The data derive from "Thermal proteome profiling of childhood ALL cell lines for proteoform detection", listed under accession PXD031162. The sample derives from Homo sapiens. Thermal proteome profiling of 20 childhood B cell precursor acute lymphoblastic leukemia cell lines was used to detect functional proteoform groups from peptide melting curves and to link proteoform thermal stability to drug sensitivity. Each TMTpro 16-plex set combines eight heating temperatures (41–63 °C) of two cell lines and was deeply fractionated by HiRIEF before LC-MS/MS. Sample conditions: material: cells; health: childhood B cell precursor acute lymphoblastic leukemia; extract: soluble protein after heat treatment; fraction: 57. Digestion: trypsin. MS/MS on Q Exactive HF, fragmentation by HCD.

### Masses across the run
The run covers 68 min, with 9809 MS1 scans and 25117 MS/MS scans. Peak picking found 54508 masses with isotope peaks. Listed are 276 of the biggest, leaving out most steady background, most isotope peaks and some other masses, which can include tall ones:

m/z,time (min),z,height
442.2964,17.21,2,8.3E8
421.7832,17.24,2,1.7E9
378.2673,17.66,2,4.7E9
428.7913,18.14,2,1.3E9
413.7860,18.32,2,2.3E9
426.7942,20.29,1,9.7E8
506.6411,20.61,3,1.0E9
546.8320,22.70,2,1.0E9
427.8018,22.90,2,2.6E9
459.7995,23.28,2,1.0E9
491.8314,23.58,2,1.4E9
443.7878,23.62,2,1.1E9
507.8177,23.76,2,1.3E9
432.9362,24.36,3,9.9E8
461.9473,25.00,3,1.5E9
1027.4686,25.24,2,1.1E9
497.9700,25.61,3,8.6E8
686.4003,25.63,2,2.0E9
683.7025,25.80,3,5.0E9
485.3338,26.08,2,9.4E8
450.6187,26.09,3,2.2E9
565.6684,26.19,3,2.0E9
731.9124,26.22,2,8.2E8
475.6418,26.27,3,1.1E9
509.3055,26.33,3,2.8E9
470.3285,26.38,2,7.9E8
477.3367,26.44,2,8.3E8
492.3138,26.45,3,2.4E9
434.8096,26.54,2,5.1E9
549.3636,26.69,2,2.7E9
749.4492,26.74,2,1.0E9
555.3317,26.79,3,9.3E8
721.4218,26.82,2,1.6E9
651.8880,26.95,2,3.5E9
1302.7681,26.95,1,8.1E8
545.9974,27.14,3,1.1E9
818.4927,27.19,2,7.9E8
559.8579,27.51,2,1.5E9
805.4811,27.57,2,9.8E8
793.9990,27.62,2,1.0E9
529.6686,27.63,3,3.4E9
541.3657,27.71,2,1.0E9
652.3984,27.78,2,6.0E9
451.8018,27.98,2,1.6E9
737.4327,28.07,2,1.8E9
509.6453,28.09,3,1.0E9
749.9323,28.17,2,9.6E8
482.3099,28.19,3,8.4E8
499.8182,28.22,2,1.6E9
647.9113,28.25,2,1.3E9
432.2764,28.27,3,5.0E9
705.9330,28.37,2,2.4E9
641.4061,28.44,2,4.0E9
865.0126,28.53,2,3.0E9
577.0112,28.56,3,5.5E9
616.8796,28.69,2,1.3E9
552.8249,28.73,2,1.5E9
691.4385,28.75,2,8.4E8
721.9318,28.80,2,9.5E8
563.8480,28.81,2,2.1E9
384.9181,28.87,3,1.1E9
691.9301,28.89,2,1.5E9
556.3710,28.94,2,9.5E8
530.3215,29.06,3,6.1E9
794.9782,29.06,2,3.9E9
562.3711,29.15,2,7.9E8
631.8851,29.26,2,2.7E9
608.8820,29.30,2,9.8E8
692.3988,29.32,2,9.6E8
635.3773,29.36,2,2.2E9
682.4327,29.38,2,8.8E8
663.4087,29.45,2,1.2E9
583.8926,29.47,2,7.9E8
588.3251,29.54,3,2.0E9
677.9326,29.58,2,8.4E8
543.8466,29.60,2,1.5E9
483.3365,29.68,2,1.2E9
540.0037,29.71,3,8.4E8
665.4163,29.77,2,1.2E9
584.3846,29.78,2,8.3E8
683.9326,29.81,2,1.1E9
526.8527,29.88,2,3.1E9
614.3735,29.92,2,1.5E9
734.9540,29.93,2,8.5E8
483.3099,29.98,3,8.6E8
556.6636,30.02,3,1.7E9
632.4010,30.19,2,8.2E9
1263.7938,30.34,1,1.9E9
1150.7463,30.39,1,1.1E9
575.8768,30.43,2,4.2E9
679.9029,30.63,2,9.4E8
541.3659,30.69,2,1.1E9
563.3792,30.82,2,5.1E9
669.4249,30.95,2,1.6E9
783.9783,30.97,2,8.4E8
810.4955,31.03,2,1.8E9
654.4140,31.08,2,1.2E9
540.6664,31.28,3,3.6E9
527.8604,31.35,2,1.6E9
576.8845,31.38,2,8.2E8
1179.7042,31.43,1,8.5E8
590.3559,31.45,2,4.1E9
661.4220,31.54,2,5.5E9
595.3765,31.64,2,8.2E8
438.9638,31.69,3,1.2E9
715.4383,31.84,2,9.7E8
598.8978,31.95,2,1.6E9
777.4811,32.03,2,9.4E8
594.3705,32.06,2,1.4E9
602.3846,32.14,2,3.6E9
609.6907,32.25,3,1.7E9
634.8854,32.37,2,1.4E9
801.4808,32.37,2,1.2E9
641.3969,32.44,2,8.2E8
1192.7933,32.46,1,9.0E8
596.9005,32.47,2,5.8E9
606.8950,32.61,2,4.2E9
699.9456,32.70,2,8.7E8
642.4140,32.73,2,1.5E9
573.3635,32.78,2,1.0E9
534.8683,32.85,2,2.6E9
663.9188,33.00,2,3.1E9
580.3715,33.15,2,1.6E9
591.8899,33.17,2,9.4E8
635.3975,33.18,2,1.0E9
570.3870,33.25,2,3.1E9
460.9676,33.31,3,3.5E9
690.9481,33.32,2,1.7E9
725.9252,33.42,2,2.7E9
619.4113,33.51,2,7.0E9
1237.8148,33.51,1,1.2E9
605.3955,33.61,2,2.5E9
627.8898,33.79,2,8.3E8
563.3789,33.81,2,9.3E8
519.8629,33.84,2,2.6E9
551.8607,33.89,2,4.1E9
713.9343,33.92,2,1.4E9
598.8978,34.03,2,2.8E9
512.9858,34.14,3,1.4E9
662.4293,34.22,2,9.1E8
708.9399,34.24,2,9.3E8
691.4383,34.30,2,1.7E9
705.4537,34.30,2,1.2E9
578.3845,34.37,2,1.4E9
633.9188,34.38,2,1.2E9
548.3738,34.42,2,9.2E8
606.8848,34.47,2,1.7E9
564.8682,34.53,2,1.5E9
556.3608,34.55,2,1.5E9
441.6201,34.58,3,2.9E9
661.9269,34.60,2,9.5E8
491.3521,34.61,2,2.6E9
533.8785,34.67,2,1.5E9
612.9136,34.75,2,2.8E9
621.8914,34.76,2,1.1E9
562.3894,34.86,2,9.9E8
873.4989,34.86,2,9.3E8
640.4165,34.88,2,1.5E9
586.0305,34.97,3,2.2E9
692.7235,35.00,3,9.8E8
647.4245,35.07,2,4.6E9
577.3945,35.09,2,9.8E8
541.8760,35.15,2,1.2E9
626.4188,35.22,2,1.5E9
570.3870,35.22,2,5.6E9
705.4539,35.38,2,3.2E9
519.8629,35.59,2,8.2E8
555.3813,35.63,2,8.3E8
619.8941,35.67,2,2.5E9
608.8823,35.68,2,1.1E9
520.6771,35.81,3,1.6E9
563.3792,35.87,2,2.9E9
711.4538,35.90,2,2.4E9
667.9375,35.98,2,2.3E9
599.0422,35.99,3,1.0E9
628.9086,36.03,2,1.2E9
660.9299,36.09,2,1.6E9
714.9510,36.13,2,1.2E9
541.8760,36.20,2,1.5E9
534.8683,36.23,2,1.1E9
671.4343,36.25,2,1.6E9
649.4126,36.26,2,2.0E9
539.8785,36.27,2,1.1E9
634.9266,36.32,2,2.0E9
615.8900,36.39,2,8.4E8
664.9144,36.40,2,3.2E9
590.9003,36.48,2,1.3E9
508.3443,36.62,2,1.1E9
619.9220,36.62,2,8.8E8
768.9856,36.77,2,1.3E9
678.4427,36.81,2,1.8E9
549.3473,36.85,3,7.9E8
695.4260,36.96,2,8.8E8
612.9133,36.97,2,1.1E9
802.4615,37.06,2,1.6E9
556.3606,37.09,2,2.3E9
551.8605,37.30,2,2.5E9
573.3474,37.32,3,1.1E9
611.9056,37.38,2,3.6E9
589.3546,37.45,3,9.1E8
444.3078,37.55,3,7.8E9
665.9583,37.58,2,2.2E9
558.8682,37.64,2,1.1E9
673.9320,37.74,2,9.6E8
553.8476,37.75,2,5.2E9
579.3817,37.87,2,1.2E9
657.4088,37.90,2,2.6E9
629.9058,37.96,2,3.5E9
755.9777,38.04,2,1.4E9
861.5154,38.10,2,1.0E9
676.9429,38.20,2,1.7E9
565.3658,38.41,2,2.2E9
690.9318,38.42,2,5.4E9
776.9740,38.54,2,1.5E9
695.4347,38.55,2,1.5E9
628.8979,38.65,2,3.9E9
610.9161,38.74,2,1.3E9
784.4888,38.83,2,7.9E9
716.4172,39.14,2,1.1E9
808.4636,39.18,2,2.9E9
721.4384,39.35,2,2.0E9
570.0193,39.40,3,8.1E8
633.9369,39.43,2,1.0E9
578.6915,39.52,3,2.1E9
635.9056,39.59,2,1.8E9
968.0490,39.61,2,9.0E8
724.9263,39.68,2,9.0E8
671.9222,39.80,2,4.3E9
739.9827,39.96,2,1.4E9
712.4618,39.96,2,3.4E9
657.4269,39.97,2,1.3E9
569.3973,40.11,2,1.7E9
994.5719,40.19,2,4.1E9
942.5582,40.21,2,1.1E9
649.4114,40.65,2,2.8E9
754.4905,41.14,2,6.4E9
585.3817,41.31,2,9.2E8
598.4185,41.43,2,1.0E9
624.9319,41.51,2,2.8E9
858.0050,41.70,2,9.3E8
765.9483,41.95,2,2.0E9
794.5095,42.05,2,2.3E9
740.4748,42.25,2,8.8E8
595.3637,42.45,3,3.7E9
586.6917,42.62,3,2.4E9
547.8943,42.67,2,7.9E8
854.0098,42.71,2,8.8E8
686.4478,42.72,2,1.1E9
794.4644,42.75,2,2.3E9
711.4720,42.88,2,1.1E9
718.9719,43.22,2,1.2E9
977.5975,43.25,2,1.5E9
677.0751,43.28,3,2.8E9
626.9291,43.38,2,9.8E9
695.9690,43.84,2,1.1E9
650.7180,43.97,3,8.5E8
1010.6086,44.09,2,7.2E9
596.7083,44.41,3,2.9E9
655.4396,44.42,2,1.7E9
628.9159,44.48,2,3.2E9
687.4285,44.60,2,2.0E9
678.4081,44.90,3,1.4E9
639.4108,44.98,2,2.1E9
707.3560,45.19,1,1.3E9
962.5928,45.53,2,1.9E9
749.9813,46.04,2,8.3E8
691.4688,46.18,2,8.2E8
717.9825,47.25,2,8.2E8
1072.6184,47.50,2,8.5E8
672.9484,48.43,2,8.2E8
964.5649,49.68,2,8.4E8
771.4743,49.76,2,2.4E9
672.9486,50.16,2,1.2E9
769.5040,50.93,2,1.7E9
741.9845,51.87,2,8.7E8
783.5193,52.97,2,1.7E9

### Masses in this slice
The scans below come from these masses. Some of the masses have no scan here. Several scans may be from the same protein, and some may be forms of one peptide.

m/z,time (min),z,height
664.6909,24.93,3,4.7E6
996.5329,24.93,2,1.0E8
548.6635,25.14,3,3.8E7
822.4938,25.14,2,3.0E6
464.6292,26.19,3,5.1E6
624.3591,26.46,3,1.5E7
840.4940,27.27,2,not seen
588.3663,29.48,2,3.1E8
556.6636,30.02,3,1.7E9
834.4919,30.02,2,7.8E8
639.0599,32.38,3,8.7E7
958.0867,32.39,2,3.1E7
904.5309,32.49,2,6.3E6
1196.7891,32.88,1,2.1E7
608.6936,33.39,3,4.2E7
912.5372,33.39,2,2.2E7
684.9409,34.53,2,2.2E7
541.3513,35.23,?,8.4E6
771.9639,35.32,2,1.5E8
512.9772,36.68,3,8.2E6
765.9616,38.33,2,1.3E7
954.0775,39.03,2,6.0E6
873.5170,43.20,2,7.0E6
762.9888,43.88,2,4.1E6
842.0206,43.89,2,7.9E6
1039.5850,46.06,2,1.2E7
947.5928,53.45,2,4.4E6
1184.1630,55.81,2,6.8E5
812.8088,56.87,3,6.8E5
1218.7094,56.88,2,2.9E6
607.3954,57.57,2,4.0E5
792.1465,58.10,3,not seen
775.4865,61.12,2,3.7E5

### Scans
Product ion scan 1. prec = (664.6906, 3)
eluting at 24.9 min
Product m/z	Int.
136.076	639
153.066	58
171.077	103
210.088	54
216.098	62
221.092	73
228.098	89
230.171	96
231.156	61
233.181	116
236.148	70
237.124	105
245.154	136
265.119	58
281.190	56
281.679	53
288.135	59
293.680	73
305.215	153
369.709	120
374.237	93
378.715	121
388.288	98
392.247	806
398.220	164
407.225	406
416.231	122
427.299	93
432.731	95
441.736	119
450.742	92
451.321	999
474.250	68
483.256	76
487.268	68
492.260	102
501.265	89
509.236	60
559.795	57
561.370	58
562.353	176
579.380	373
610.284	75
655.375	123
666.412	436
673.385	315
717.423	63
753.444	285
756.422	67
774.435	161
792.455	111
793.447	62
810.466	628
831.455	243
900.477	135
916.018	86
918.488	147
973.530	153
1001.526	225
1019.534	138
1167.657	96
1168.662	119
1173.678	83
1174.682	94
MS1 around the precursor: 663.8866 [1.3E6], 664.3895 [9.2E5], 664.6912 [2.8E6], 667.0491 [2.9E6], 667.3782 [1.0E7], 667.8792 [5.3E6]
Top hit: [+304.2071]-SPPSTGSTYGSSQK[+304.2071], almost certain, 99%
Source protein: Thyroid hormone receptor-associated protein 3 (THRAP3, Q9Y2W1)
Ion assignments: 136.076 imm. Y, 216.098 int SQ, 221.092 int YG, 237.124 int TY-CO, 265.119 int TY, 281.679 y2-NH3^2, 305.215 tag ion, 392.247 b1, 451.321 y1, 487.268 y6^2, 561.370 y2-H2O, 562.353 y2-NH3, 579.380 y2, 655.375 b4-H2O, 666.412 y3, 673.385 b4, 753.444 y4, 756.422 b5-H2O, 774.435 b5, 792.455 y5-H2O, 793.447 y5-NH3, 810.466 y5, 831.455 b6, 900.477 b7-H2O, 918.488 b7, 973.530 y6, 1001.526 b8-H2O, 1019.534 b8

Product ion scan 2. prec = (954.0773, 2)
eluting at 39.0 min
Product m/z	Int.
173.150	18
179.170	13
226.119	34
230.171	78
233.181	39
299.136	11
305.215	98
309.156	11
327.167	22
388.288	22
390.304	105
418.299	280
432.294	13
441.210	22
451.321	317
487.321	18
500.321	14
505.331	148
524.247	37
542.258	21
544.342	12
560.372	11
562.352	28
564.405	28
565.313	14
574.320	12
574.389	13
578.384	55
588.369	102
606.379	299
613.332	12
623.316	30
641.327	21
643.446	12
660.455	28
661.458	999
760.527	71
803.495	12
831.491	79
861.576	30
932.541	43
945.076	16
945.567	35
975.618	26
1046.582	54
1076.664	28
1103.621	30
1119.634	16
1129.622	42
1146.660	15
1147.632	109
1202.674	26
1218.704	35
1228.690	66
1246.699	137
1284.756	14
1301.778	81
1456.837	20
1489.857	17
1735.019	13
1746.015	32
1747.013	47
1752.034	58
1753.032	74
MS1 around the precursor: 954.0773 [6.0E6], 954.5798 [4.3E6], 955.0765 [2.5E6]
Top hit: [+304.2071]-ISTPQTNTVPIK[+304.2071], almost certain, 99%
Source protein: WW domain-containing adapter protein with coiled-coil (WAC, Q9BTA9)
Ion assignments: 226.119 int PQ, 305.215 tag ion, 309.156 int TPQ-H2O, 327.167 int TPQ, 390.304 a1, 418.299 b1, 441.210 int PQTN, 451.321 y1, 487.321 b2-H2O, 505.331 b2, 542.258 int PQTNT, 564.405 y2, 578.384 a3, 588.369 b3-H2O, 606.379 b3, 641.327 int PQTNTV, 643.446 y3-H2O, 661.458 y3, 760.527 y4, 803.495 a5, 831.491 b5, 861.576 y5, 932.541 b6, 945.076 prec-H2O^2, 945.567 prec-NH3^2, 975.618 y6, 1046.582 b7, 1076.664 y7, 1119.634 a8, 1129.622 b8-H2O, 1147.632 b8, 1218.704 a9, 1228.690 b9-H2O, 1246.699 b9, 1284.756 y9-NH3, 1301.778 y9, 1456.837 b11, 1489.857 y11

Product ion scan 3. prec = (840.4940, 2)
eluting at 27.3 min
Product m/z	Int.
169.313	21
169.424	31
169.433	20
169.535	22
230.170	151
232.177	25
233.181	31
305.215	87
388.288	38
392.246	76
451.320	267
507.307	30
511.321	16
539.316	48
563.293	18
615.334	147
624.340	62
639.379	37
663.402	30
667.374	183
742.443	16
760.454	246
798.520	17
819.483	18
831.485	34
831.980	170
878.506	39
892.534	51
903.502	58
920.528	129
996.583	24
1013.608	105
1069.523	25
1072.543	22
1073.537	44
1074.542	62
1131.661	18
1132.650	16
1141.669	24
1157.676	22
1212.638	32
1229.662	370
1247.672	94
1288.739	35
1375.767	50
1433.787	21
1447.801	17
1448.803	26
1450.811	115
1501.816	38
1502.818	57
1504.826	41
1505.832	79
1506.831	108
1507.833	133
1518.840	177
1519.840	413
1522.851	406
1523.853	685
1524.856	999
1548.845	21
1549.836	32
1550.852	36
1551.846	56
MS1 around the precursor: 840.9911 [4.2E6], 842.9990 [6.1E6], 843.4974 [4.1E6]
Top hit: [+304.2071]-SFQPRPPDK[+304.2071], almost certain, 99%
Source protein: Cytochrome c oxidase assembly protein COX19 (COX19, Q49B96)
Ion assignments: 305.215 tag ion, 392.246 b1, 451.320 y1, 507.307 y6^2, 511.321 a2, 539.316 b2, 563.293 int PRPPD, 615.334 b8^2, 639.379 a3, 663.402 y3, 667.374 b3, 742.443 y4-H2O, 760.454 y4, 831.485 prec-H2O^2, 831.980 prec-NH3^2, 892.534 a5, 903.502 b5-NH3, 920.528 b5, 996.583 y6-NH3, 1013.608 y6, 1141.669 y7, 1212.638 b8-NH3, 1229.662 b8, 1288.739 y8

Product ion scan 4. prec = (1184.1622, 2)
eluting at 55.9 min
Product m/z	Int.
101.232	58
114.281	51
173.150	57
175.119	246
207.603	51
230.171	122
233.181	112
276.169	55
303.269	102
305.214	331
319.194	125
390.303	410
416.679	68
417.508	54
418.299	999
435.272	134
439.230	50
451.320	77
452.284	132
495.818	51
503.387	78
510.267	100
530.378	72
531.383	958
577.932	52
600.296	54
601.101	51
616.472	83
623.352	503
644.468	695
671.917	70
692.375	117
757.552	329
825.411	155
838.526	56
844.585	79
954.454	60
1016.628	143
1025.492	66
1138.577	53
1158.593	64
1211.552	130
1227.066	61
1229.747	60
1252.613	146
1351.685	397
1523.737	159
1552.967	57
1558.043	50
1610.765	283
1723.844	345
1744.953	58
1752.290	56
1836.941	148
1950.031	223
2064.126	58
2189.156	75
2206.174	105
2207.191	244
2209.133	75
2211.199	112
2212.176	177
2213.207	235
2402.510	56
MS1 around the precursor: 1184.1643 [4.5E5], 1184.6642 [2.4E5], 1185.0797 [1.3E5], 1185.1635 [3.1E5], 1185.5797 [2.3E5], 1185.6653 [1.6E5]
Top hit: [+304.2071]-ILILSGDVNLAESDLAYTR, almost certain, 99%
Source protein: Spermine synthase (SMS, P52788)
Ion assignments: 175.119 y1, 276.169 y2, 305.214 tag ion, 390.303 a1, 418.299 b1, 439.230 y3, 503.387 a2, 510.267 y4, 531.383 b2, 616.472 a3, 623.352 y5, 644.468 b3, 757.552 b4, 825.411 y7, 844.585 b5, 954.454 y8, 1016.628 b7, 1025.492 y9, 1138.577 y10, 1229.747 b9, 1252.613 y11, 1351.685 y12, 1523.737 y14, 1610.765 y15, 1723.844 y16, 1744.953 b14, 1836.941 y17, 1950.031 y18

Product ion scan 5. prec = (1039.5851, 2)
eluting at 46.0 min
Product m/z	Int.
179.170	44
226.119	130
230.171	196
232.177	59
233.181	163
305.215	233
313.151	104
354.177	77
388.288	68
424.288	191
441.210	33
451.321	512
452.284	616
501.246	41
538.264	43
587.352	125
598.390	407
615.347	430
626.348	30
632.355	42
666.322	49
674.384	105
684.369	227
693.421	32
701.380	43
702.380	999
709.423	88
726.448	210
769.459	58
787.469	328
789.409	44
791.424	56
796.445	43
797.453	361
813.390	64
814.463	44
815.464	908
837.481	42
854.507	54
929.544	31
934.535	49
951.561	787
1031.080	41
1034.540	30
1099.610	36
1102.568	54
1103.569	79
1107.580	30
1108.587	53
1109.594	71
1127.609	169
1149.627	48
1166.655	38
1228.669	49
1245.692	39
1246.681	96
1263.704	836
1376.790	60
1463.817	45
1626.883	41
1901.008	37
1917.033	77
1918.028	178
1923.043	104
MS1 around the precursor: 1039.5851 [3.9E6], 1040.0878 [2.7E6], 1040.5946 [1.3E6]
Top hit: [+304.2071]-FYSLPQSPQQFK[+304.2071], almost certain, 99%
Source protein: Aspartate--tRNA ligase, mitochondrial (DARS2, Q6PI48)
Ion assignments: 226.119 int PQ, 305.215 tag ion, 313.151 int PQS, 354.177 int PQQ, 424.288 a1, 441.210 int QSPQ, 451.321 y1, 452.284 b1, 501.246 int PQQF, 538.264 int PQSPQ, 587.352 a2, 598.390 y2, 615.347 b2, 632.355 y8^2, 666.322 int PQSPQQ, 674.384 a3, 684.369 b3-H2O, 702.380 b3, 709.423 y3-NH3, 726.448 y3, 787.469 a4, 797.453 b4-H2O, 815.464 b4, 837.481 y4-NH3, 854.507 y4, 934.535 y5-NH3, 951.561 y5, 1031.080 prec-NH3^2, 1099.610 a7, 1109.594 b7-H2O, 1127.609 b7, 1149.627 y7-NH3, 1166.655 y7, 1245.692 y8-H2O, 1246.681 y8-NH3, 1263.704 y8, 1376.790 y9, 1463.817 y10, 1626.883 y11

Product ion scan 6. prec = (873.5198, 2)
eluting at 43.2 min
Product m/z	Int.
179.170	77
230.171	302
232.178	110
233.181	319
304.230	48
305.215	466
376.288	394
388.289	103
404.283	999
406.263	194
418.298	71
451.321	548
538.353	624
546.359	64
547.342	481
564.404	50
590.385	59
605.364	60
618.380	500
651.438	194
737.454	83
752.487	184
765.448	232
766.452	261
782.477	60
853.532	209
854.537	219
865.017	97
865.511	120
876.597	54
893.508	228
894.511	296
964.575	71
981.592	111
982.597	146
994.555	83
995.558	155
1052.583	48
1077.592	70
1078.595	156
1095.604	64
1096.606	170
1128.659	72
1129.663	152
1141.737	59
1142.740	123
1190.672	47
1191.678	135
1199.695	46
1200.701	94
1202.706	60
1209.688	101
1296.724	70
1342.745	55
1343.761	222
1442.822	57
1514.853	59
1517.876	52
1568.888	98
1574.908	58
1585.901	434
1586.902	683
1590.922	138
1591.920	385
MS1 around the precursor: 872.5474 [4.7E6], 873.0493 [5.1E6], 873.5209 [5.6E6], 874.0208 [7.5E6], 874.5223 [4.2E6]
Top hit: [+304.2071]-VE[+14.0157]AFQTTISK[+304.2071], highly likely, 90%
Source protein: Proteasome activator complex subunit 2 (PSME2, Q9UL46)
Ion assignments: 305.215 tag ion, 376.288 a1, 404.283 b1, 451.321 y1, 538.353 y2, 547.342 b2, 590.385 a3, 618.380 b3, 651.438 y3, 737.454 a4, 752.487 y4, 765.448 b4, 853.532 y5, 854.537 y5+i, 865.511 a5, 893.508 b5, 981.592 y6, 994.555 b6, 1077.592 b7-H2O, 1095.604 b7, 1128.659 y7, 1190.672 b8-H2O, 1199.695 y8, 1342.745 y9

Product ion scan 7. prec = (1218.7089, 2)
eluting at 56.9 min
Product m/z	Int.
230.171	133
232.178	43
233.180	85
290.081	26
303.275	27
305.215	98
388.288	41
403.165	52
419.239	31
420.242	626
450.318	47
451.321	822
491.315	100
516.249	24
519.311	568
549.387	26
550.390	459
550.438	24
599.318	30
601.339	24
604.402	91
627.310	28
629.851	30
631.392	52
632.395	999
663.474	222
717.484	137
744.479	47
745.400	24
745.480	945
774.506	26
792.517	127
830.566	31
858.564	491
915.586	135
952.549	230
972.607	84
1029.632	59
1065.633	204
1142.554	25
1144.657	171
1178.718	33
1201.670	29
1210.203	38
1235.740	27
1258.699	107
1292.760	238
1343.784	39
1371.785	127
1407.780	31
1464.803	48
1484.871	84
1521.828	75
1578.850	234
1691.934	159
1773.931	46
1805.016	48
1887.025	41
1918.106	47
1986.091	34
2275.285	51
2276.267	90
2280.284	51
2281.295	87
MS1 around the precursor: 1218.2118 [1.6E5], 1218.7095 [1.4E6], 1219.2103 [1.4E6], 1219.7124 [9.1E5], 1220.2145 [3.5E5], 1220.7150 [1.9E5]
Top hit: [+304.2071]-DVLILGGGDGGILC[+57.0215]EIVK[+304.2071], almost certain, 99%
Source protein: Spermine synthase (SMS, P52788)
Ion assignments: 290.081 int C[+57.0215]E, 305.215 tag ion, 403.165 int LC[+57.0215]E, 420.242 b1, 451.321 y1, 491.315 a2, 516.249 int ILC[+57.0215]E, 519.311 b2, 550.390 y2, 604.402 a3, 632.395 b3, 663.474 y3, 717.484 a4, 745.480 b4, 774.506 y4-H2O, 792.517 y4, 830.566 a5, 858.564 b5, 915.586 b6, 952.549 y5, 972.607 b7, 1029.632 b8, 1065.633 y6, 1144.657 b9, 1178.718 y7, 1201.670 b10, 1210.203 prec-NH3^2, 1235.740 y8, 1258.699 b11, 1292.760 y9, 1343.784 a12, 1371.785 b12, 1407.780 y10, 1464.803 y11, 1484.871 b13, 1521.828 y12, 1578.850 y13, 1691.934 y14, 1773.931 b15, 1805.016 y15, 1887.025 b16, 1918.106 y16, 1986.091 b17

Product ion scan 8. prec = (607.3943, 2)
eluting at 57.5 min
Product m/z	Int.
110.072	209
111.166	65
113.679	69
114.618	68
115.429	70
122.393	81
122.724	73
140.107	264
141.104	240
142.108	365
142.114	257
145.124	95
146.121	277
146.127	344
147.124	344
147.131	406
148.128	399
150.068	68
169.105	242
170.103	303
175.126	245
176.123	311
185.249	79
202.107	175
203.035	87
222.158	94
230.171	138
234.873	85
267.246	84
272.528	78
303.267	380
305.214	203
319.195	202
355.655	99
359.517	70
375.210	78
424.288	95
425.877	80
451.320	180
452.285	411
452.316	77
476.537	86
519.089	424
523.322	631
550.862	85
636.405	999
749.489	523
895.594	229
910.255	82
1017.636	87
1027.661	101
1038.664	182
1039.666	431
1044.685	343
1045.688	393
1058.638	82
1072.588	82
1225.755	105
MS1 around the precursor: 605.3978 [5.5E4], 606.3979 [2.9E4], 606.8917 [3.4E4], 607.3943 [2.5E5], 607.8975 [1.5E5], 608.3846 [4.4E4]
Top hit: unknown

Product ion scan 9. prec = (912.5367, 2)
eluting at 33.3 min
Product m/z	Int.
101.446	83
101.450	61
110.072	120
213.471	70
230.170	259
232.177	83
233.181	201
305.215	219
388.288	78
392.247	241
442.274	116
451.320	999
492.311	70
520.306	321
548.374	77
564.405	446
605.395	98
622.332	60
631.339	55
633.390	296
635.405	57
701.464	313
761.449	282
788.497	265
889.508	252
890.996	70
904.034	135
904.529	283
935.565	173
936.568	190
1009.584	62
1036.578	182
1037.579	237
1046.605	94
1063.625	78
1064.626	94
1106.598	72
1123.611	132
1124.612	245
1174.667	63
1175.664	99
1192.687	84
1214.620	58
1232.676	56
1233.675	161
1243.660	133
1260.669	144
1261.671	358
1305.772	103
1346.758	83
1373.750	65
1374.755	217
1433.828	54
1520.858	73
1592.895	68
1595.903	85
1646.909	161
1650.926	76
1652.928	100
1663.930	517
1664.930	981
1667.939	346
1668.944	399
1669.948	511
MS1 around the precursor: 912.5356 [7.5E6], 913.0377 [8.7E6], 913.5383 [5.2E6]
Top hit: [+304.2071]-SQLQQFSHIK[+304.2071], almost certain, 99%
Source protein: Zinc finger CCCH domain-containing protein 4 (ZC3H4, Q9UPT8)
Ion assignments: 110.072 imm. H, 305.215 tag ion, 392.247 b1, 451.320 y1, 492.311 a2, 520.306 b2, 564.405 y2, 605.395 a3, 633.390 b3, 701.464 y3, 761.449 b4, 788.497 y4, 889.508 b5, 935.565 y5, 936.568 y5+i, 1036.578 b6, 1046.605 y6-NH3, 1063.625 y6, 1064.626 y6+i, 1123.611 b7, 1232.676 a8, 1260.669 b8, 1373.750 b9

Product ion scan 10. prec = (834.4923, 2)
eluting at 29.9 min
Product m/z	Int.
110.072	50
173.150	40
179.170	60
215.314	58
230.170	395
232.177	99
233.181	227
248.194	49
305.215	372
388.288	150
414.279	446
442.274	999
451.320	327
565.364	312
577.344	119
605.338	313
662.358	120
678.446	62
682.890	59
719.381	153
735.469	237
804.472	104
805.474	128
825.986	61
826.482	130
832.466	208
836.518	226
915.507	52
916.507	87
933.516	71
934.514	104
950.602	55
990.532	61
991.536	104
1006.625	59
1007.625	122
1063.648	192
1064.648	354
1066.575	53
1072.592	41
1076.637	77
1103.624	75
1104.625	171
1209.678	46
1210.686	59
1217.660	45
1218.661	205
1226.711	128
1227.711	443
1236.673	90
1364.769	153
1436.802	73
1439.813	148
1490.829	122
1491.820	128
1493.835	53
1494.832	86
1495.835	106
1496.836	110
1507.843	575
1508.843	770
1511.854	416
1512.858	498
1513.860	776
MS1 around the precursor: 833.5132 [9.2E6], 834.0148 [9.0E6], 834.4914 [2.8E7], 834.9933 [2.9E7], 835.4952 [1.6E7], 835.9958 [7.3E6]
Top hit: [+304.2071]-HYGGLTGLNK[+304.2071], almost certain, 99%
Source protein: Phosphoglycerate mutase 1 (PGAM1, P18669) (or a close relative)
Ion assignments: 110.072 imm. H, 305.215 tag ion, 414.279 a1, 442.274 b1, 451.320 y1, 565.364 y2, 577.344 a2, 605.338 b2, 662.358 b3, 678.446 y3, 719.381 b4, 735.469 y4, 804.472 a5, 825.986 prec-NH3^2, 832.466 b5, 836.518 y5, 915.507 b6-H2O, 933.516 b6, 990.532 b7, 1006.625 y7, 1063.648 y8, 1103.624 b8, 1209.678 y9-NH3, 1210.686 y9-NH3+i, 1217.660 b9, 1226.711 y9

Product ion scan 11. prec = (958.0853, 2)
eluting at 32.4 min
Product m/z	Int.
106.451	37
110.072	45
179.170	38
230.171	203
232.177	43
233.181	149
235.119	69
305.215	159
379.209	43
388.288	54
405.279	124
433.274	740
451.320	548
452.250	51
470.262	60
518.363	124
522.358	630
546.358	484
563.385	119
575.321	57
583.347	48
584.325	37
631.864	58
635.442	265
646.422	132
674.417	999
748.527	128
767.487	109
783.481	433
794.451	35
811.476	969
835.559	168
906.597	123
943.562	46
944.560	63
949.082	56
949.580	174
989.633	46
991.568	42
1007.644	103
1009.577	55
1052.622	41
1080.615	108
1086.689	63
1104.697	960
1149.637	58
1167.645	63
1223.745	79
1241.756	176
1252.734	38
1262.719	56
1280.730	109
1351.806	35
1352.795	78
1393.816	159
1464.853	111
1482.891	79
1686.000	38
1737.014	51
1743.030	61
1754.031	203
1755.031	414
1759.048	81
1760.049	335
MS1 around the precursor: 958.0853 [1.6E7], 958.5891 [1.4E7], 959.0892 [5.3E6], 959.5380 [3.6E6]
Top hit: [+304.2071]-QIQHPTASLIAK[+304.2071], almost certain, 99%
Source protein: T-complex protein 1 subunit zeta (CCT6A, P40227) (or a close relative)
Ion assignments: 110.072 imm. H, 235.119 int HP, 305.215 tag ion, 379.209 int IQH, 405.279 a1, 433.274 b1, 451.320 y1, 470.262 int PTASL, 518.363 a2, 522.358 y2, 546.358 b2, 575.321 b8-H2O^2, 583.347 int PTASLI, 584.325 b8^2, 631.864 b9-H2O^2, 635.442 y3, 646.422 a3, 674.417 b3, 748.527 y4, 783.481 a4, 794.451 b4-NH3, 811.476 b4, 835.559 y5, 906.597 y6, 949.082 prec-H2O^2, 949.580 prec-NH3^2, 989.633 y7-H2O, 991.568 b6-H2O, 1007.644 y7, 1009.577 b6, 1052.622 a7, 1080.615 b7, 1086.689 y8-H2O, 1104.697 y8, 1149.637 b8-H2O, 1167.645 b8, 1223.745 y9-H2O, 1241.756 y9, 1252.734 a9, 1262.719 b9-H2O, 1280.730 b9, 1351.806 y10-H2O, 1352.795 y10-NH3, 1393.816 b10, 1464.853 b11, 1482.891 y11

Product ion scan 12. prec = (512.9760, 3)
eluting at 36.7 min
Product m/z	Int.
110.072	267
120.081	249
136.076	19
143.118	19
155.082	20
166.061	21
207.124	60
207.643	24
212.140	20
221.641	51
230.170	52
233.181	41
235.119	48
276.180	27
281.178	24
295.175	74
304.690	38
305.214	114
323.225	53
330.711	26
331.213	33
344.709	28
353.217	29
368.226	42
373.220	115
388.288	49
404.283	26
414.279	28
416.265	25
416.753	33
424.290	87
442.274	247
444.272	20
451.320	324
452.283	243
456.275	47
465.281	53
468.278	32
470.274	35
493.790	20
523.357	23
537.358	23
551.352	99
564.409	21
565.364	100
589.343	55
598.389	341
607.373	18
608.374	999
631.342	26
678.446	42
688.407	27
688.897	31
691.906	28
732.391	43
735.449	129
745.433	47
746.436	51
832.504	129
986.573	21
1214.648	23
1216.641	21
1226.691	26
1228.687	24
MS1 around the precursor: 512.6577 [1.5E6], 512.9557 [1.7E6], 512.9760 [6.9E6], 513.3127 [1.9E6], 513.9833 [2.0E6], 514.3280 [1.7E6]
Top hit: [+304.2071]-FVGPPHFK[+304.2071], highly likely, 90%
Source protein: Cytoplasmic FMR1-interacting protein 2 (CYFIP2, Q96F07)
Ion assignments: 110.072 imm. H, 120.081 imm. F, 155.082 int GP, 207.124 int PH-CO, 235.119 int PH, 305.214 tag ion, 368.226 y3^2, 416.753 y4^2, 424.290 a1, 451.320 y1, 452.283 b1, 465.281 y5^2, 470.274 b6^2, 493.790 y6^2, 523.357 a2, 551.352 b2, 598.389 y2, 608.374 b3, 735.449 y3, 832.504 y4, 986.573 y6

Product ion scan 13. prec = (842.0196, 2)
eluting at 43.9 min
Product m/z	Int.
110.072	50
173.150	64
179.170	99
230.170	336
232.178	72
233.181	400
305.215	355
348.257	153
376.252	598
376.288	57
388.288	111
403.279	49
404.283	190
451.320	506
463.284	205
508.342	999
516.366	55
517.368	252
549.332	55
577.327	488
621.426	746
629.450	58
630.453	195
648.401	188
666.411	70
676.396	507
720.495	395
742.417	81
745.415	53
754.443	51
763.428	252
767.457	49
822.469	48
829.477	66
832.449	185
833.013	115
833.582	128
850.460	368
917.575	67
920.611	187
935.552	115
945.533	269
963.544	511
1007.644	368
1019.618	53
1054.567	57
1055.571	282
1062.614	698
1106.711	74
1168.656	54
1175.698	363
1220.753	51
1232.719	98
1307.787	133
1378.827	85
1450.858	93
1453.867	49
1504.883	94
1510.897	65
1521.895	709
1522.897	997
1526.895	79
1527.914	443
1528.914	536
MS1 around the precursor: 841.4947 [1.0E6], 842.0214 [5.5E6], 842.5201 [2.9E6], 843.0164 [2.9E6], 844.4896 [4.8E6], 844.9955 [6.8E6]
Top hit: [+304.2071]-ASNVSSLVLGK[+304.2071], almost certain, 99%
Source protein: Katanin p80 WD40 repeat-containing subunit B1 (KATNB1, Q9BVA0)
Ion assignments: 305.215 tag ion, 348.257 a1, 376.252 b1, 451.320 y1, 463.284 b2, 508.342 y2, 549.332 a3, 577.327 b3, 621.426 y3, 648.401 a4, 676.396 b4, 720.495 y4, 745.415 b5-H2O, 763.428 b5, 822.469 a6, 832.449 b6-H2O, 833.013 prec-H2O^2, 833.582 y5, 850.460 b6, 920.611 y6, 935.552 a7, 945.533 b7-H2O, 963.544 b7, 1007.644 y7, 1062.614 b8, 1106.711 y8, 1175.698 b9, 1220.753 y9, 1232.719 b10, 1307.787 y10

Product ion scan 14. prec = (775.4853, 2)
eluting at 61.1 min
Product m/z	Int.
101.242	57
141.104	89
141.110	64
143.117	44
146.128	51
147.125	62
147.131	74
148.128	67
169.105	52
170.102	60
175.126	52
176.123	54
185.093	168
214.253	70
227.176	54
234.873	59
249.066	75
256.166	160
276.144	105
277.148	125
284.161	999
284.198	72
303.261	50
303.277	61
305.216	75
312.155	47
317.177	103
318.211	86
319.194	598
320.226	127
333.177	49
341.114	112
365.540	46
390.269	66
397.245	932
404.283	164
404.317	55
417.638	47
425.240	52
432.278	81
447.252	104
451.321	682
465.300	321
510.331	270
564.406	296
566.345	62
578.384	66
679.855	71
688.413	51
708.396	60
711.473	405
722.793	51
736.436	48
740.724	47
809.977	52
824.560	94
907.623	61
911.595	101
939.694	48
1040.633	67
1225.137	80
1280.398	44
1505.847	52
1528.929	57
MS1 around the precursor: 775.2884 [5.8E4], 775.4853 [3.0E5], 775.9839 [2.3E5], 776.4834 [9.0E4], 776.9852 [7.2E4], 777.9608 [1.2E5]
Top hit: [+42.0106]-AAVILESIFLK[+304.2071], highly likely, 95%
Source protein: Tyrosine-protein kinase BTK (BTK, Q06187)
Ion assignments: 185.093 b2, 227.176 int IL, 256.166 a3, 284.161 b3, 284.198 int AVI, 305.216 tag ion, 397.245 b4, 451.321 y1, 510.331 b5, 564.406 y2, 708.396 b7-H2O, 711.473 y3, 824.560 y4, 911.595 y5, 1040.633 y6

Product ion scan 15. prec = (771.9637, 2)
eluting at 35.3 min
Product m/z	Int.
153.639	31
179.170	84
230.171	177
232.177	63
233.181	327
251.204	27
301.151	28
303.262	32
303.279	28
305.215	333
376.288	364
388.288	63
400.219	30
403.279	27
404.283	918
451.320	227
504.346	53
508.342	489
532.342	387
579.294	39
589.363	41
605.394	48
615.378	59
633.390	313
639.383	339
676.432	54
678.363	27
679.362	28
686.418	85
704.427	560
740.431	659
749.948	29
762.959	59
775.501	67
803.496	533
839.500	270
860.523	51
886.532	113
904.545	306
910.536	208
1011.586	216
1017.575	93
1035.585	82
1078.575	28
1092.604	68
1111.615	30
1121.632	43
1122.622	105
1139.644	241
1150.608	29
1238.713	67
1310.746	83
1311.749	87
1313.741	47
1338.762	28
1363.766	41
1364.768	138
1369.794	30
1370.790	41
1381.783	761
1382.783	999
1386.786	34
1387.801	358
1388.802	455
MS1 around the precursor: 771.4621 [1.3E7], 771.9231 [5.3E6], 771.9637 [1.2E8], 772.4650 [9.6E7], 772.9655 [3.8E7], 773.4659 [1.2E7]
Top hit: [+304.2071]-VQTAVTMGK[+304.2071], almost certain, 99%
Source protein: Charged multivesicular body protein 1b (CHMP1B, Q7LBR1)
Ion assignments: 301.151 int QTA, 305.215 tag ion, 376.288 a1, 400.219 int QTAV, 404.283 b1, 451.320 y1, 504.346 a2, 508.342 y2, 532.342 b2, 605.394 a3, 615.378 b3-H2O, 633.390 b3, 639.383 y3, 676.432 a4, 686.418 b4-H2O, 704.427 b4, 740.431 y4, 762.959 prec-H2O^2, 775.501 a5, 803.496 b5, 839.500 y5, 886.532 b6-H2O, 904.545 b6, 910.536 y6, 1011.586 y7, 1017.575 b7-H2O, 1035.585 b7, 1092.604 b8, 1121.632 y8-H2O, 1122.622 y8-NH3, 1139.644 y8

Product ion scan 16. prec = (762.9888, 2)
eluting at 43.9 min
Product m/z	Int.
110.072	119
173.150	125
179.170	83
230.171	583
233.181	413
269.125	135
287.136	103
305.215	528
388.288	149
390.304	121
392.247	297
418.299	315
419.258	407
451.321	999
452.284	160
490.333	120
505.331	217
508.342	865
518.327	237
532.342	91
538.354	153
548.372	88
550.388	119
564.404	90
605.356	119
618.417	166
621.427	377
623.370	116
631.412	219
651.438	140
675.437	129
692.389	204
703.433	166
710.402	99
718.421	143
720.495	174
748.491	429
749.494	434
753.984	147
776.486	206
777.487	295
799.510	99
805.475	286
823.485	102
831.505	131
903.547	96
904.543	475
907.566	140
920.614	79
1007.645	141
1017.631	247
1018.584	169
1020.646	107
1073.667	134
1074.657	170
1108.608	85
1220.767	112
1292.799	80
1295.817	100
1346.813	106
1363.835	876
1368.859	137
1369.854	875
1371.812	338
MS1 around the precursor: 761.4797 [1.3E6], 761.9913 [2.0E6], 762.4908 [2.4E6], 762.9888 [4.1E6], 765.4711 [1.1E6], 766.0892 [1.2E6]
Compared with scan 13, the neutral mass is about 158.06 Da lighter. The peaks in common include scan 13's y1, y2, y3, y4, y6 and y7. Shifted by that mass: that scan's b3 to 419.258 (b1 here), b4 to 518.327 (b2 here), b5 to 605.356 (b3 here), b6 to 692.389 (b4 here), b7 to 805.475 (b5 here).
Top hit: [+304.2071]-NVSSLVLGK[+304.2071], almost certain, 99%
Source protein: Katanin p80 WD40 repeat-containing subunit B1 (KATNB1, Q9BVA0)
Ion assignments: 305.215 tag ion, 419.258 b1, 451.321 y1, 490.333 a2, 508.342 y2, 518.327 b2, 605.356 b3, 621.427 y3, 692.389 b4, 720.495 y4, 753.984 prec-H2O^2, 805.475 b5, 904.543 b6, 920.614 y6, 1007.645 y7, 1017.631 b7, 1074.657 b8

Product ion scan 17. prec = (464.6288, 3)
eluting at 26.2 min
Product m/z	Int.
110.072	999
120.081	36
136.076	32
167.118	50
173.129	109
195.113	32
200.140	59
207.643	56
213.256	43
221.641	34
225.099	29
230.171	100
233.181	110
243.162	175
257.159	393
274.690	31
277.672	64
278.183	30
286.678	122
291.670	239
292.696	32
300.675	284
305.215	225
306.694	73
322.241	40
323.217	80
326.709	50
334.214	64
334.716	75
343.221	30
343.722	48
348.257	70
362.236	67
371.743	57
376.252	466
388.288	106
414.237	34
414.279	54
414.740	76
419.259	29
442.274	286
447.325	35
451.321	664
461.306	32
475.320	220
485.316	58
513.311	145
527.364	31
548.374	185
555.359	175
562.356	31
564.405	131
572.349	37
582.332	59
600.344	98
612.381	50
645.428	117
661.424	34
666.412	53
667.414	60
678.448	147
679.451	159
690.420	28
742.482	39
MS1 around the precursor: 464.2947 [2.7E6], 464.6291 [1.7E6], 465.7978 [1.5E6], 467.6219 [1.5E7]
Top hit: [+304.2071]-AHSINLK[+304.2071] at M+1, almost certain, 98%
Source protein: Guanine nucleotide exchange factor VAV3 (VAV3, Q9UKW4)
Ion assignments: 110.072 imm. H, 225.099 int HS, 257.159 b2^2, 291.670 b3-H2O^2, 300.675 b3^2, 305.215 tag ion, 348.257 a1, 376.252 b1, 414.237 b5^2, 414.740 b5^2+i, 451.321 y1, 485.316 a2, 513.311 b2, 564.405 y2, 572.349 a3, 582.332 b3-H2O, 600.344 b3, 661.424 y3-NH3, 678.448 y3, 679.451 y3+i

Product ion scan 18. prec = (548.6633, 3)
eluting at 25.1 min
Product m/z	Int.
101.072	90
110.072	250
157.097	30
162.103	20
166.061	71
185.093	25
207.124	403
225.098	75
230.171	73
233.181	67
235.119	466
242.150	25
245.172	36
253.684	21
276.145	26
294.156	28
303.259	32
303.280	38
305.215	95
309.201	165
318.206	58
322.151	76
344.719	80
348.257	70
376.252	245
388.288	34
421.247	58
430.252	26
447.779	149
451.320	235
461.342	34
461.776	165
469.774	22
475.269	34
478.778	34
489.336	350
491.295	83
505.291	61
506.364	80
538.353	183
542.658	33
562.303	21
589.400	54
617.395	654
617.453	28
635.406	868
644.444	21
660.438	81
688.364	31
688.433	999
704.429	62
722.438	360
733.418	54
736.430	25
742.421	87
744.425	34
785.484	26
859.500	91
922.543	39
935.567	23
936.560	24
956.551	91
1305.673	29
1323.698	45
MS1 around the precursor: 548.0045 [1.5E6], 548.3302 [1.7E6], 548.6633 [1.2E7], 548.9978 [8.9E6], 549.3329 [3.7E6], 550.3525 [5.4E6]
Top hit: [+304.2071]-ALQAPHSPSK[+304.2071], almost certain, 99%
Source protein: Pre-B-cell leukemia transcription factor-interacting protein 1 (PBXIP1, Q96AQ6)
Ion assignments: 101.072 imm. Q, 110.072 imm. H, 157.097 int SP-CO, 185.093 int SP, 207.124 int PH-CO, 225.098 int HS, 235.119 int PH, 242.150 int LQ, 305.215 tag ion, 309.201 y3-H2O^2, 318.206 y3^2, 322.151 int PHS, 348.257 a1, 376.252 b1, 421.247 y5-H2O^2, 430.252 y5^2, 451.320 y1, 461.342 a2, 461.776 b6^2, 469.774 y6-H2O^2, 478.778 y6^2, 489.336 b2, 505.291 b7^2, 538.353 y2, 542.658 prec-H2O^3, 589.400 a3, 617.395 b3, 635.406 y3, 660.438 a4, 688.433 b4, 704.429 y4-H2O, 722.438 y4, 785.484 b5, 859.500 y5, 922.543 b6, 956.551 y6

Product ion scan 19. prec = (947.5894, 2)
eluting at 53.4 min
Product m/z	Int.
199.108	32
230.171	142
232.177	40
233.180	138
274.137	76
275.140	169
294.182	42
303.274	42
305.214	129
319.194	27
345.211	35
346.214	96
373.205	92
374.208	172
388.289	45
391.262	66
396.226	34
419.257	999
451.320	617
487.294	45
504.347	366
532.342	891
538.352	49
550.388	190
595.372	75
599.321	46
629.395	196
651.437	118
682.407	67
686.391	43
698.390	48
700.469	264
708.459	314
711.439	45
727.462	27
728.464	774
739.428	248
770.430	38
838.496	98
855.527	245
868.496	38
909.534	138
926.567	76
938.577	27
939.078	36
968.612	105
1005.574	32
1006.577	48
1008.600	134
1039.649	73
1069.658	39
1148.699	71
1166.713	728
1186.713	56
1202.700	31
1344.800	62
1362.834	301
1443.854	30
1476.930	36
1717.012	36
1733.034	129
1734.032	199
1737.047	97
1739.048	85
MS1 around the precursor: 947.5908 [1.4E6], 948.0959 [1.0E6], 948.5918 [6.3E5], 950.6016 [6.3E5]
Top hit: [+304.2071]-NLPVPTLFGTVK[+304.2071], almost certain, 99%
Source protein: Zinc finger CCCH domain-containing protein 4 (ZC3H4, Q9UPT8)
Ion assignments: 199.108 int PT, 294.182 int PVP, 305.214 tag ion, 391.262 a1, 419.257 b1, 451.320 y1, 504.347 a2, 532.342 b2, 550.388 y2, 629.395 b3, 651.437 y3, 700.469 a4, 708.459 y4, 711.439 b4-NH3, 728.464 b4, 838.496 y5-NH3, 855.527 y5, 909.534 b6-NH3, 926.567 b6, 938.577 prec-H2O^2, 939.078 prec-NH3^2, 968.612 y6, 1039.649 b7, 1069.658 y7, 1148.699 y8-H2O, 1166.713 y8, 1186.713 b8, 1362.834 y10, 1443.854 b11

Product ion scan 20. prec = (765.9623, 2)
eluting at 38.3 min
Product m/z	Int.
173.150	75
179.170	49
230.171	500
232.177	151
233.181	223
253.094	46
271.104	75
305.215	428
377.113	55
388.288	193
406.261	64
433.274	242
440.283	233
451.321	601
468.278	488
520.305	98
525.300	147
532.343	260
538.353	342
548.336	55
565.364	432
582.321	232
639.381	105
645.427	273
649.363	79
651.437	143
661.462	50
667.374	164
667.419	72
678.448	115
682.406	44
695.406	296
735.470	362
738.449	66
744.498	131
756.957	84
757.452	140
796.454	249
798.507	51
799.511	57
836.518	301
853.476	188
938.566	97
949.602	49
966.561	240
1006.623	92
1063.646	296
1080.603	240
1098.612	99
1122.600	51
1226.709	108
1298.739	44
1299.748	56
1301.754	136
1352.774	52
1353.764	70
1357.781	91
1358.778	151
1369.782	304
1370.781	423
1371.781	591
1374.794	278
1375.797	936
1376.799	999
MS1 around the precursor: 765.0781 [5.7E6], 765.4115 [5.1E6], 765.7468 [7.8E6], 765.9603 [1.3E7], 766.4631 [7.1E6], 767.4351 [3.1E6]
Compared with scan 10, this peptide measures about 137.06 Da lighter. Recurring here: that scan's y1, y2, y3, y4, y5, y7 and y8. Moved by the same mass: that scan's b2 to 468.278 (b1 here), b3 to 525.300 (b2 here), b4 to 582.321 (b3 here), b5 to 695.406 (b4 here), b6 to 796.454 (b5 here).
Top hit: [+304.2071]-YGGLTGLNK[+304.2071], almost certain, 99%
Source protein: Phosphoglycerate mutase 1 (PGAM1, P18669) (or a close relative)
Ion assignments: 305.215 tag ion, 440.283 a1, 451.321 y1, 468.278 b1, 525.300 b2, 548.336 y2-NH3, 565.364 y2, 582.321 b3, 678.448 y3, 695.406 b4, 735.470 y4, 756.957 prec-H2O^2, 757.452 prec-NH3^2, 796.454 b5, 836.518 y5, 853.476 b6, 938.566 a7, 949.602 y6, 966.561 b7, 1006.623 y7, 1063.646 y8, 1080.603 b8

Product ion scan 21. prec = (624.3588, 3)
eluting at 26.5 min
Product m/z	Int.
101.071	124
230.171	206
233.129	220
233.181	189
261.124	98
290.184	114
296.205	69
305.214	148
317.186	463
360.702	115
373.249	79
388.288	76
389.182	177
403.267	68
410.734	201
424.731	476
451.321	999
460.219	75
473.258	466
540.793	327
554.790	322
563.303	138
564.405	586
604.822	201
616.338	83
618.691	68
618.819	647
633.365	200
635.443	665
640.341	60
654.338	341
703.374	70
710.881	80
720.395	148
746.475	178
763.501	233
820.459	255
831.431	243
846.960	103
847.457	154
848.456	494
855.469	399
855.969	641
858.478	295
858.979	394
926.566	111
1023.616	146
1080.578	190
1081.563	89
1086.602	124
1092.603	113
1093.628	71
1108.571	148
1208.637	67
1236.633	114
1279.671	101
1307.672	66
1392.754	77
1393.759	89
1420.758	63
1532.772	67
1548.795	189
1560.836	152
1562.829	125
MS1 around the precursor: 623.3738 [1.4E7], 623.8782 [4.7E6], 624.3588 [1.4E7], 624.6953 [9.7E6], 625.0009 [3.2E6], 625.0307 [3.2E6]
Top hit: [+304.2071]-RGDSQPYQALK[+304.2071], almost certain, 99%
Source protein: WW domain-containing adapter protein with coiled-coil (WAC, Q9BTA9)
Ion assignments: 101.071 imm. Q, 233.129 int PY-CO, 261.124 int PY, 305.214 tag ion, 317.186 b3^2, 360.702 b4^2, 389.182 int QPY, 424.731 b5^2, 451.321 y1, 460.219 int PYQA, 473.258 b6^2, 554.790 b7^2, 564.405 y2, 616.338 b3-NH3, 618.691 prec-NH3^3, 618.819 b8^2, 633.365 b3, 635.443 y3, 654.338 b9^2, 703.374 b4-NH3, 710.881 b10^2, 720.395 b4, 746.475 y4-NH3, 763.501 y4, 820.459 a5, 831.431 b5-NH3, 848.456 b5, 926.566 y5, 1023.616 y6, 1080.578 a7, 1108.571 b7, 1208.637 a8, 1236.633 b8, 1279.671 a9, 1307.672 b9, 1392.754 y10-H2O, 1393.759 y10-H2O+i, 1420.758 b10

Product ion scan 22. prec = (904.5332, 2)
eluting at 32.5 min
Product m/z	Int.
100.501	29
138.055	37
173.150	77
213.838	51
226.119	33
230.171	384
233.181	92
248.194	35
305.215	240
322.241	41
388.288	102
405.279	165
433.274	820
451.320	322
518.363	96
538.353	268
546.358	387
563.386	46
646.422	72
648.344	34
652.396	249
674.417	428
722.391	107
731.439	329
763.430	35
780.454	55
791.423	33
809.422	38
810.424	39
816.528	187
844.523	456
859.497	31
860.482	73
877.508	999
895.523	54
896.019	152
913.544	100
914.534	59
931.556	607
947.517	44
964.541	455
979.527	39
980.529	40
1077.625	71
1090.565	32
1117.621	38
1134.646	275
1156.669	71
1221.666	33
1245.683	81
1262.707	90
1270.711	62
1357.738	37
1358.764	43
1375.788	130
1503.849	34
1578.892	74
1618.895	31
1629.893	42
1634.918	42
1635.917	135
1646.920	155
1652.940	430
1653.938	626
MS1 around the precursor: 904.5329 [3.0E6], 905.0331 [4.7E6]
Top hit: [+304.2071]-QLQGLSPQNSK[+304.2071], almost certain, 99%
Source protein: Ubiquitin-associated and SH3 domain-containing protein B (UBASH3B, Q8TF42)
Ion assignments: 226.119 int PQ, 305.215 tag ion, 405.279 a1, 433.274 b1, 451.320 y1, 518.363 a2, 538.353 y2, 546.358 b2, 646.422 a3, 652.396 y3, 674.417 b3, 731.439 b4, 763.430 y4-NH3, 780.454 y4, 816.528 a5, 844.523 b5, 859.497 y5-H2O, 860.482 y5-NH3, 877.508 y5, 895.523 prec-H2O^2, 896.019 prec-NH3^2, 913.544 b6-H2O, 914.534 b6-NH3, 931.556 b6, 947.517 y6-NH3, 964.541 y6, 1077.625 y7, 1117.621 y8-NH3, 1134.646 y8, 1156.669 b8, 1245.683 y9-NH3, 1262.707 y9, 1270.711 b9, 1357.738 b10, 1358.764 y10-NH3, 1375.788 y10

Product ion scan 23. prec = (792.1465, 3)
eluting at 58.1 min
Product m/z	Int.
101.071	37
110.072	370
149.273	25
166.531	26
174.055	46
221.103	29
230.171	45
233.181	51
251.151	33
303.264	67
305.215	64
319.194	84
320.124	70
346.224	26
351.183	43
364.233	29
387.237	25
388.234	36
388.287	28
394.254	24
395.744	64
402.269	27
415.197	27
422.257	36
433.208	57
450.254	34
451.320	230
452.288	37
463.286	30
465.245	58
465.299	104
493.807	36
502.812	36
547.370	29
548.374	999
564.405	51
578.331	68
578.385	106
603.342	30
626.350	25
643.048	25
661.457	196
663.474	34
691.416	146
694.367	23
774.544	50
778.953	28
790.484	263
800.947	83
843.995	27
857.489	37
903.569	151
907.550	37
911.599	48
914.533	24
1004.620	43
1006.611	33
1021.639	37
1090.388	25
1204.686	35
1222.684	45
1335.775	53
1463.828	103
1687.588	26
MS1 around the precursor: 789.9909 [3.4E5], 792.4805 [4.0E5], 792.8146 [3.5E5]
Top hit: [+304.2071]-C[+57.0215]ILVITW[+31.9898]IQHLIPK[+304.2071], highly likely, 90%
Source protein: Proteasome activator complex subunit 2 (PSME2, Q9UL46)
Ion assignments: 101.071 imm. Q, 110.072 imm. H, 251.151 int HL, 305.215 tag ion, 320.124 int TW[+31.9898], 364.233 int HLI, 415.197 int ITW[+31.9898]-H2O, 433.208 int ITW[+31.9898], 451.320 y1, 465.245 b1, 548.374 y2, 578.331 b2, 661.457 y3, 691.416 b3, 774.544 y4, 790.484 b4, 800.947 b10^2, 857.489 b11^2, 903.569 b5, 911.599 y5, 1004.620 b6, 1222.684 b7, 1335.775 b8, 1463.828 b9

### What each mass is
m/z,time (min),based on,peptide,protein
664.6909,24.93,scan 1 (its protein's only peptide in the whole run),[+304.2071]-SPPSTGSTYGSSQK[+304.2071],THRAP3 (rests on one peptide)
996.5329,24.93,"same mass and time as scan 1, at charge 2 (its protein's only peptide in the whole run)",[+304.2071]-SPPSTGSTYGSSQK[+304.2071],THRAP3 (rests on one peptide)
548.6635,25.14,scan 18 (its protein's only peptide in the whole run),[+304.2071]-ALQAPHSPSK[+304.2071],PBXIP1 (rests on one peptide)
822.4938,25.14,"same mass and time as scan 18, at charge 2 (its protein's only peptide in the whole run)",[+304.2071]-ALQAPHSPSK[+304.2071],PBXIP1 (rests on one peptide)
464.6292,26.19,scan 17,[+304.2071]-AHSINLK[+304.2071] at M+1,VAV3
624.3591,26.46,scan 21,[+304.2071]-RGDSQPYQALK[+304.2071],WAC
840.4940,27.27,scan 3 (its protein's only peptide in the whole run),[+304.2071]-SFQPRPPDK[+304.2071],COX19 (rests on one peptide)
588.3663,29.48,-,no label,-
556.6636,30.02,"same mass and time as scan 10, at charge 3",[+304.2071]-HYGGLTGLNK[+304.2071],PGAM1 (or a close relative)
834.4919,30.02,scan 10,[+304.2071]-HYGGLTGLNK[+304.2071],PGAM1 (or a close relative)
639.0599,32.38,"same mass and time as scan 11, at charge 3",[+304.2071]-QIQHPTASLIAK[+304.2071],CCT6A (or a close relative)
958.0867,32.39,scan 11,[+304.2071]-QIQHPTASLIAK[+304.2071],CCT6A (or a close relative)
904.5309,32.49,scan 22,[+304.2071]-QLQGLSPQNSK[+304.2071],UBASH3B
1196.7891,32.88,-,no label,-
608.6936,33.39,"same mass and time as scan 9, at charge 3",[+304.2071]-SQLQQFSHIK[+304.2071],ZC3H4
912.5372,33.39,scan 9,[+304.2071]-SQLQQFSHIK[+304.2071],ZC3H4
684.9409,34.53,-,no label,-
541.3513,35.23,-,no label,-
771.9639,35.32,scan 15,[+304.2071]-VQTAVTMGK[+304.2071],CHMP1B
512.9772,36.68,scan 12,[+304.2071]-FVGPPHFK[+304.2071],CYFIP2
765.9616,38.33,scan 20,[+304.2071]-YGGLTGLNK[+304.2071],PGAM1 (or a close relative)
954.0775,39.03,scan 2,[+304.2071]-ISTPQTNTVPIK[+304.2071],WAC
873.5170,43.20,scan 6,[+304.2071]-VE[+14.0157]AFQTTISK[+304.2071],PSME2
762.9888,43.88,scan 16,[+304.2071]-NVSSLVLGK[+304.2071],KATNB1
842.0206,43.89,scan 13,[+304.2071]-ASNVSSLVLGK[+304.2071],KATNB1
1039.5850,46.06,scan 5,[+304.2071]-FYSLPQSPQQFK[+304.2071],DARS2
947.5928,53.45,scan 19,[+304.2071]-NLPVPTLFGTVK[+304.2071],ZC3H4
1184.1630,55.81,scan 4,[+304.2071]-ILILSGDVNLAESDLAYTR,SMS
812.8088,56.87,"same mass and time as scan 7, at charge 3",[+304.2071]-DVLILGGGDGGILC[+57.0215]EIVK[+304.2071],SMS
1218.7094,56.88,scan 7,[+304.2071]-DVLILGGGDGGILC[+57.0215]EIVK[+304.2071],SMS
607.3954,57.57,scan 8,no label,-
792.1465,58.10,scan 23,[+304.2071]-C[+57.0215]ILVITW[+31.9898]IQHLIPK[+304.2071],PSME2
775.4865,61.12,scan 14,[+42.0106]-AAVILESIFLK[+304.2071],BTK

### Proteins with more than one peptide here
- Scans 2 and 21: 2 peptides of WW domain-containing adapter protein with coiled-coil (WAC, Q9BTA9). These scans cover residues 19-29 and 455-466 of its 647 residues.
- Scans 4 and 7: 2 peptides of Spermine synthase (SMS, P52788). These scans cover residues 161-179 and 193-210 of its 366 residues.
- Scans 6 and 23: 2 peptides of Proteasome activator complex subunit 2 (PSME2, Q9UL46). These scans cover residues 118-131 and 157-166 of its 239 residues.
- Scans 9 and 19: 2 peptides of Zinc finger CCCH domain-containing protein 4 (ZC3H4, Q9UPT8). These scans cover residues 954-963 and 1249-1260 of its 1303 residues.
- Scans 10 and 20: 2 peptides of Phosphoglycerate mutase 1 (PGAM1, P18669). These scans cover residues 91-100 of its 254 residues. Each could also come from a close relative.
- Scans 13 and 16: 2 peptides of Katanin p80 WD40 repeat-containing subunit B1 (KATNB1, Q9BVA0). These scans cover residues 20-30 of its 655 residues.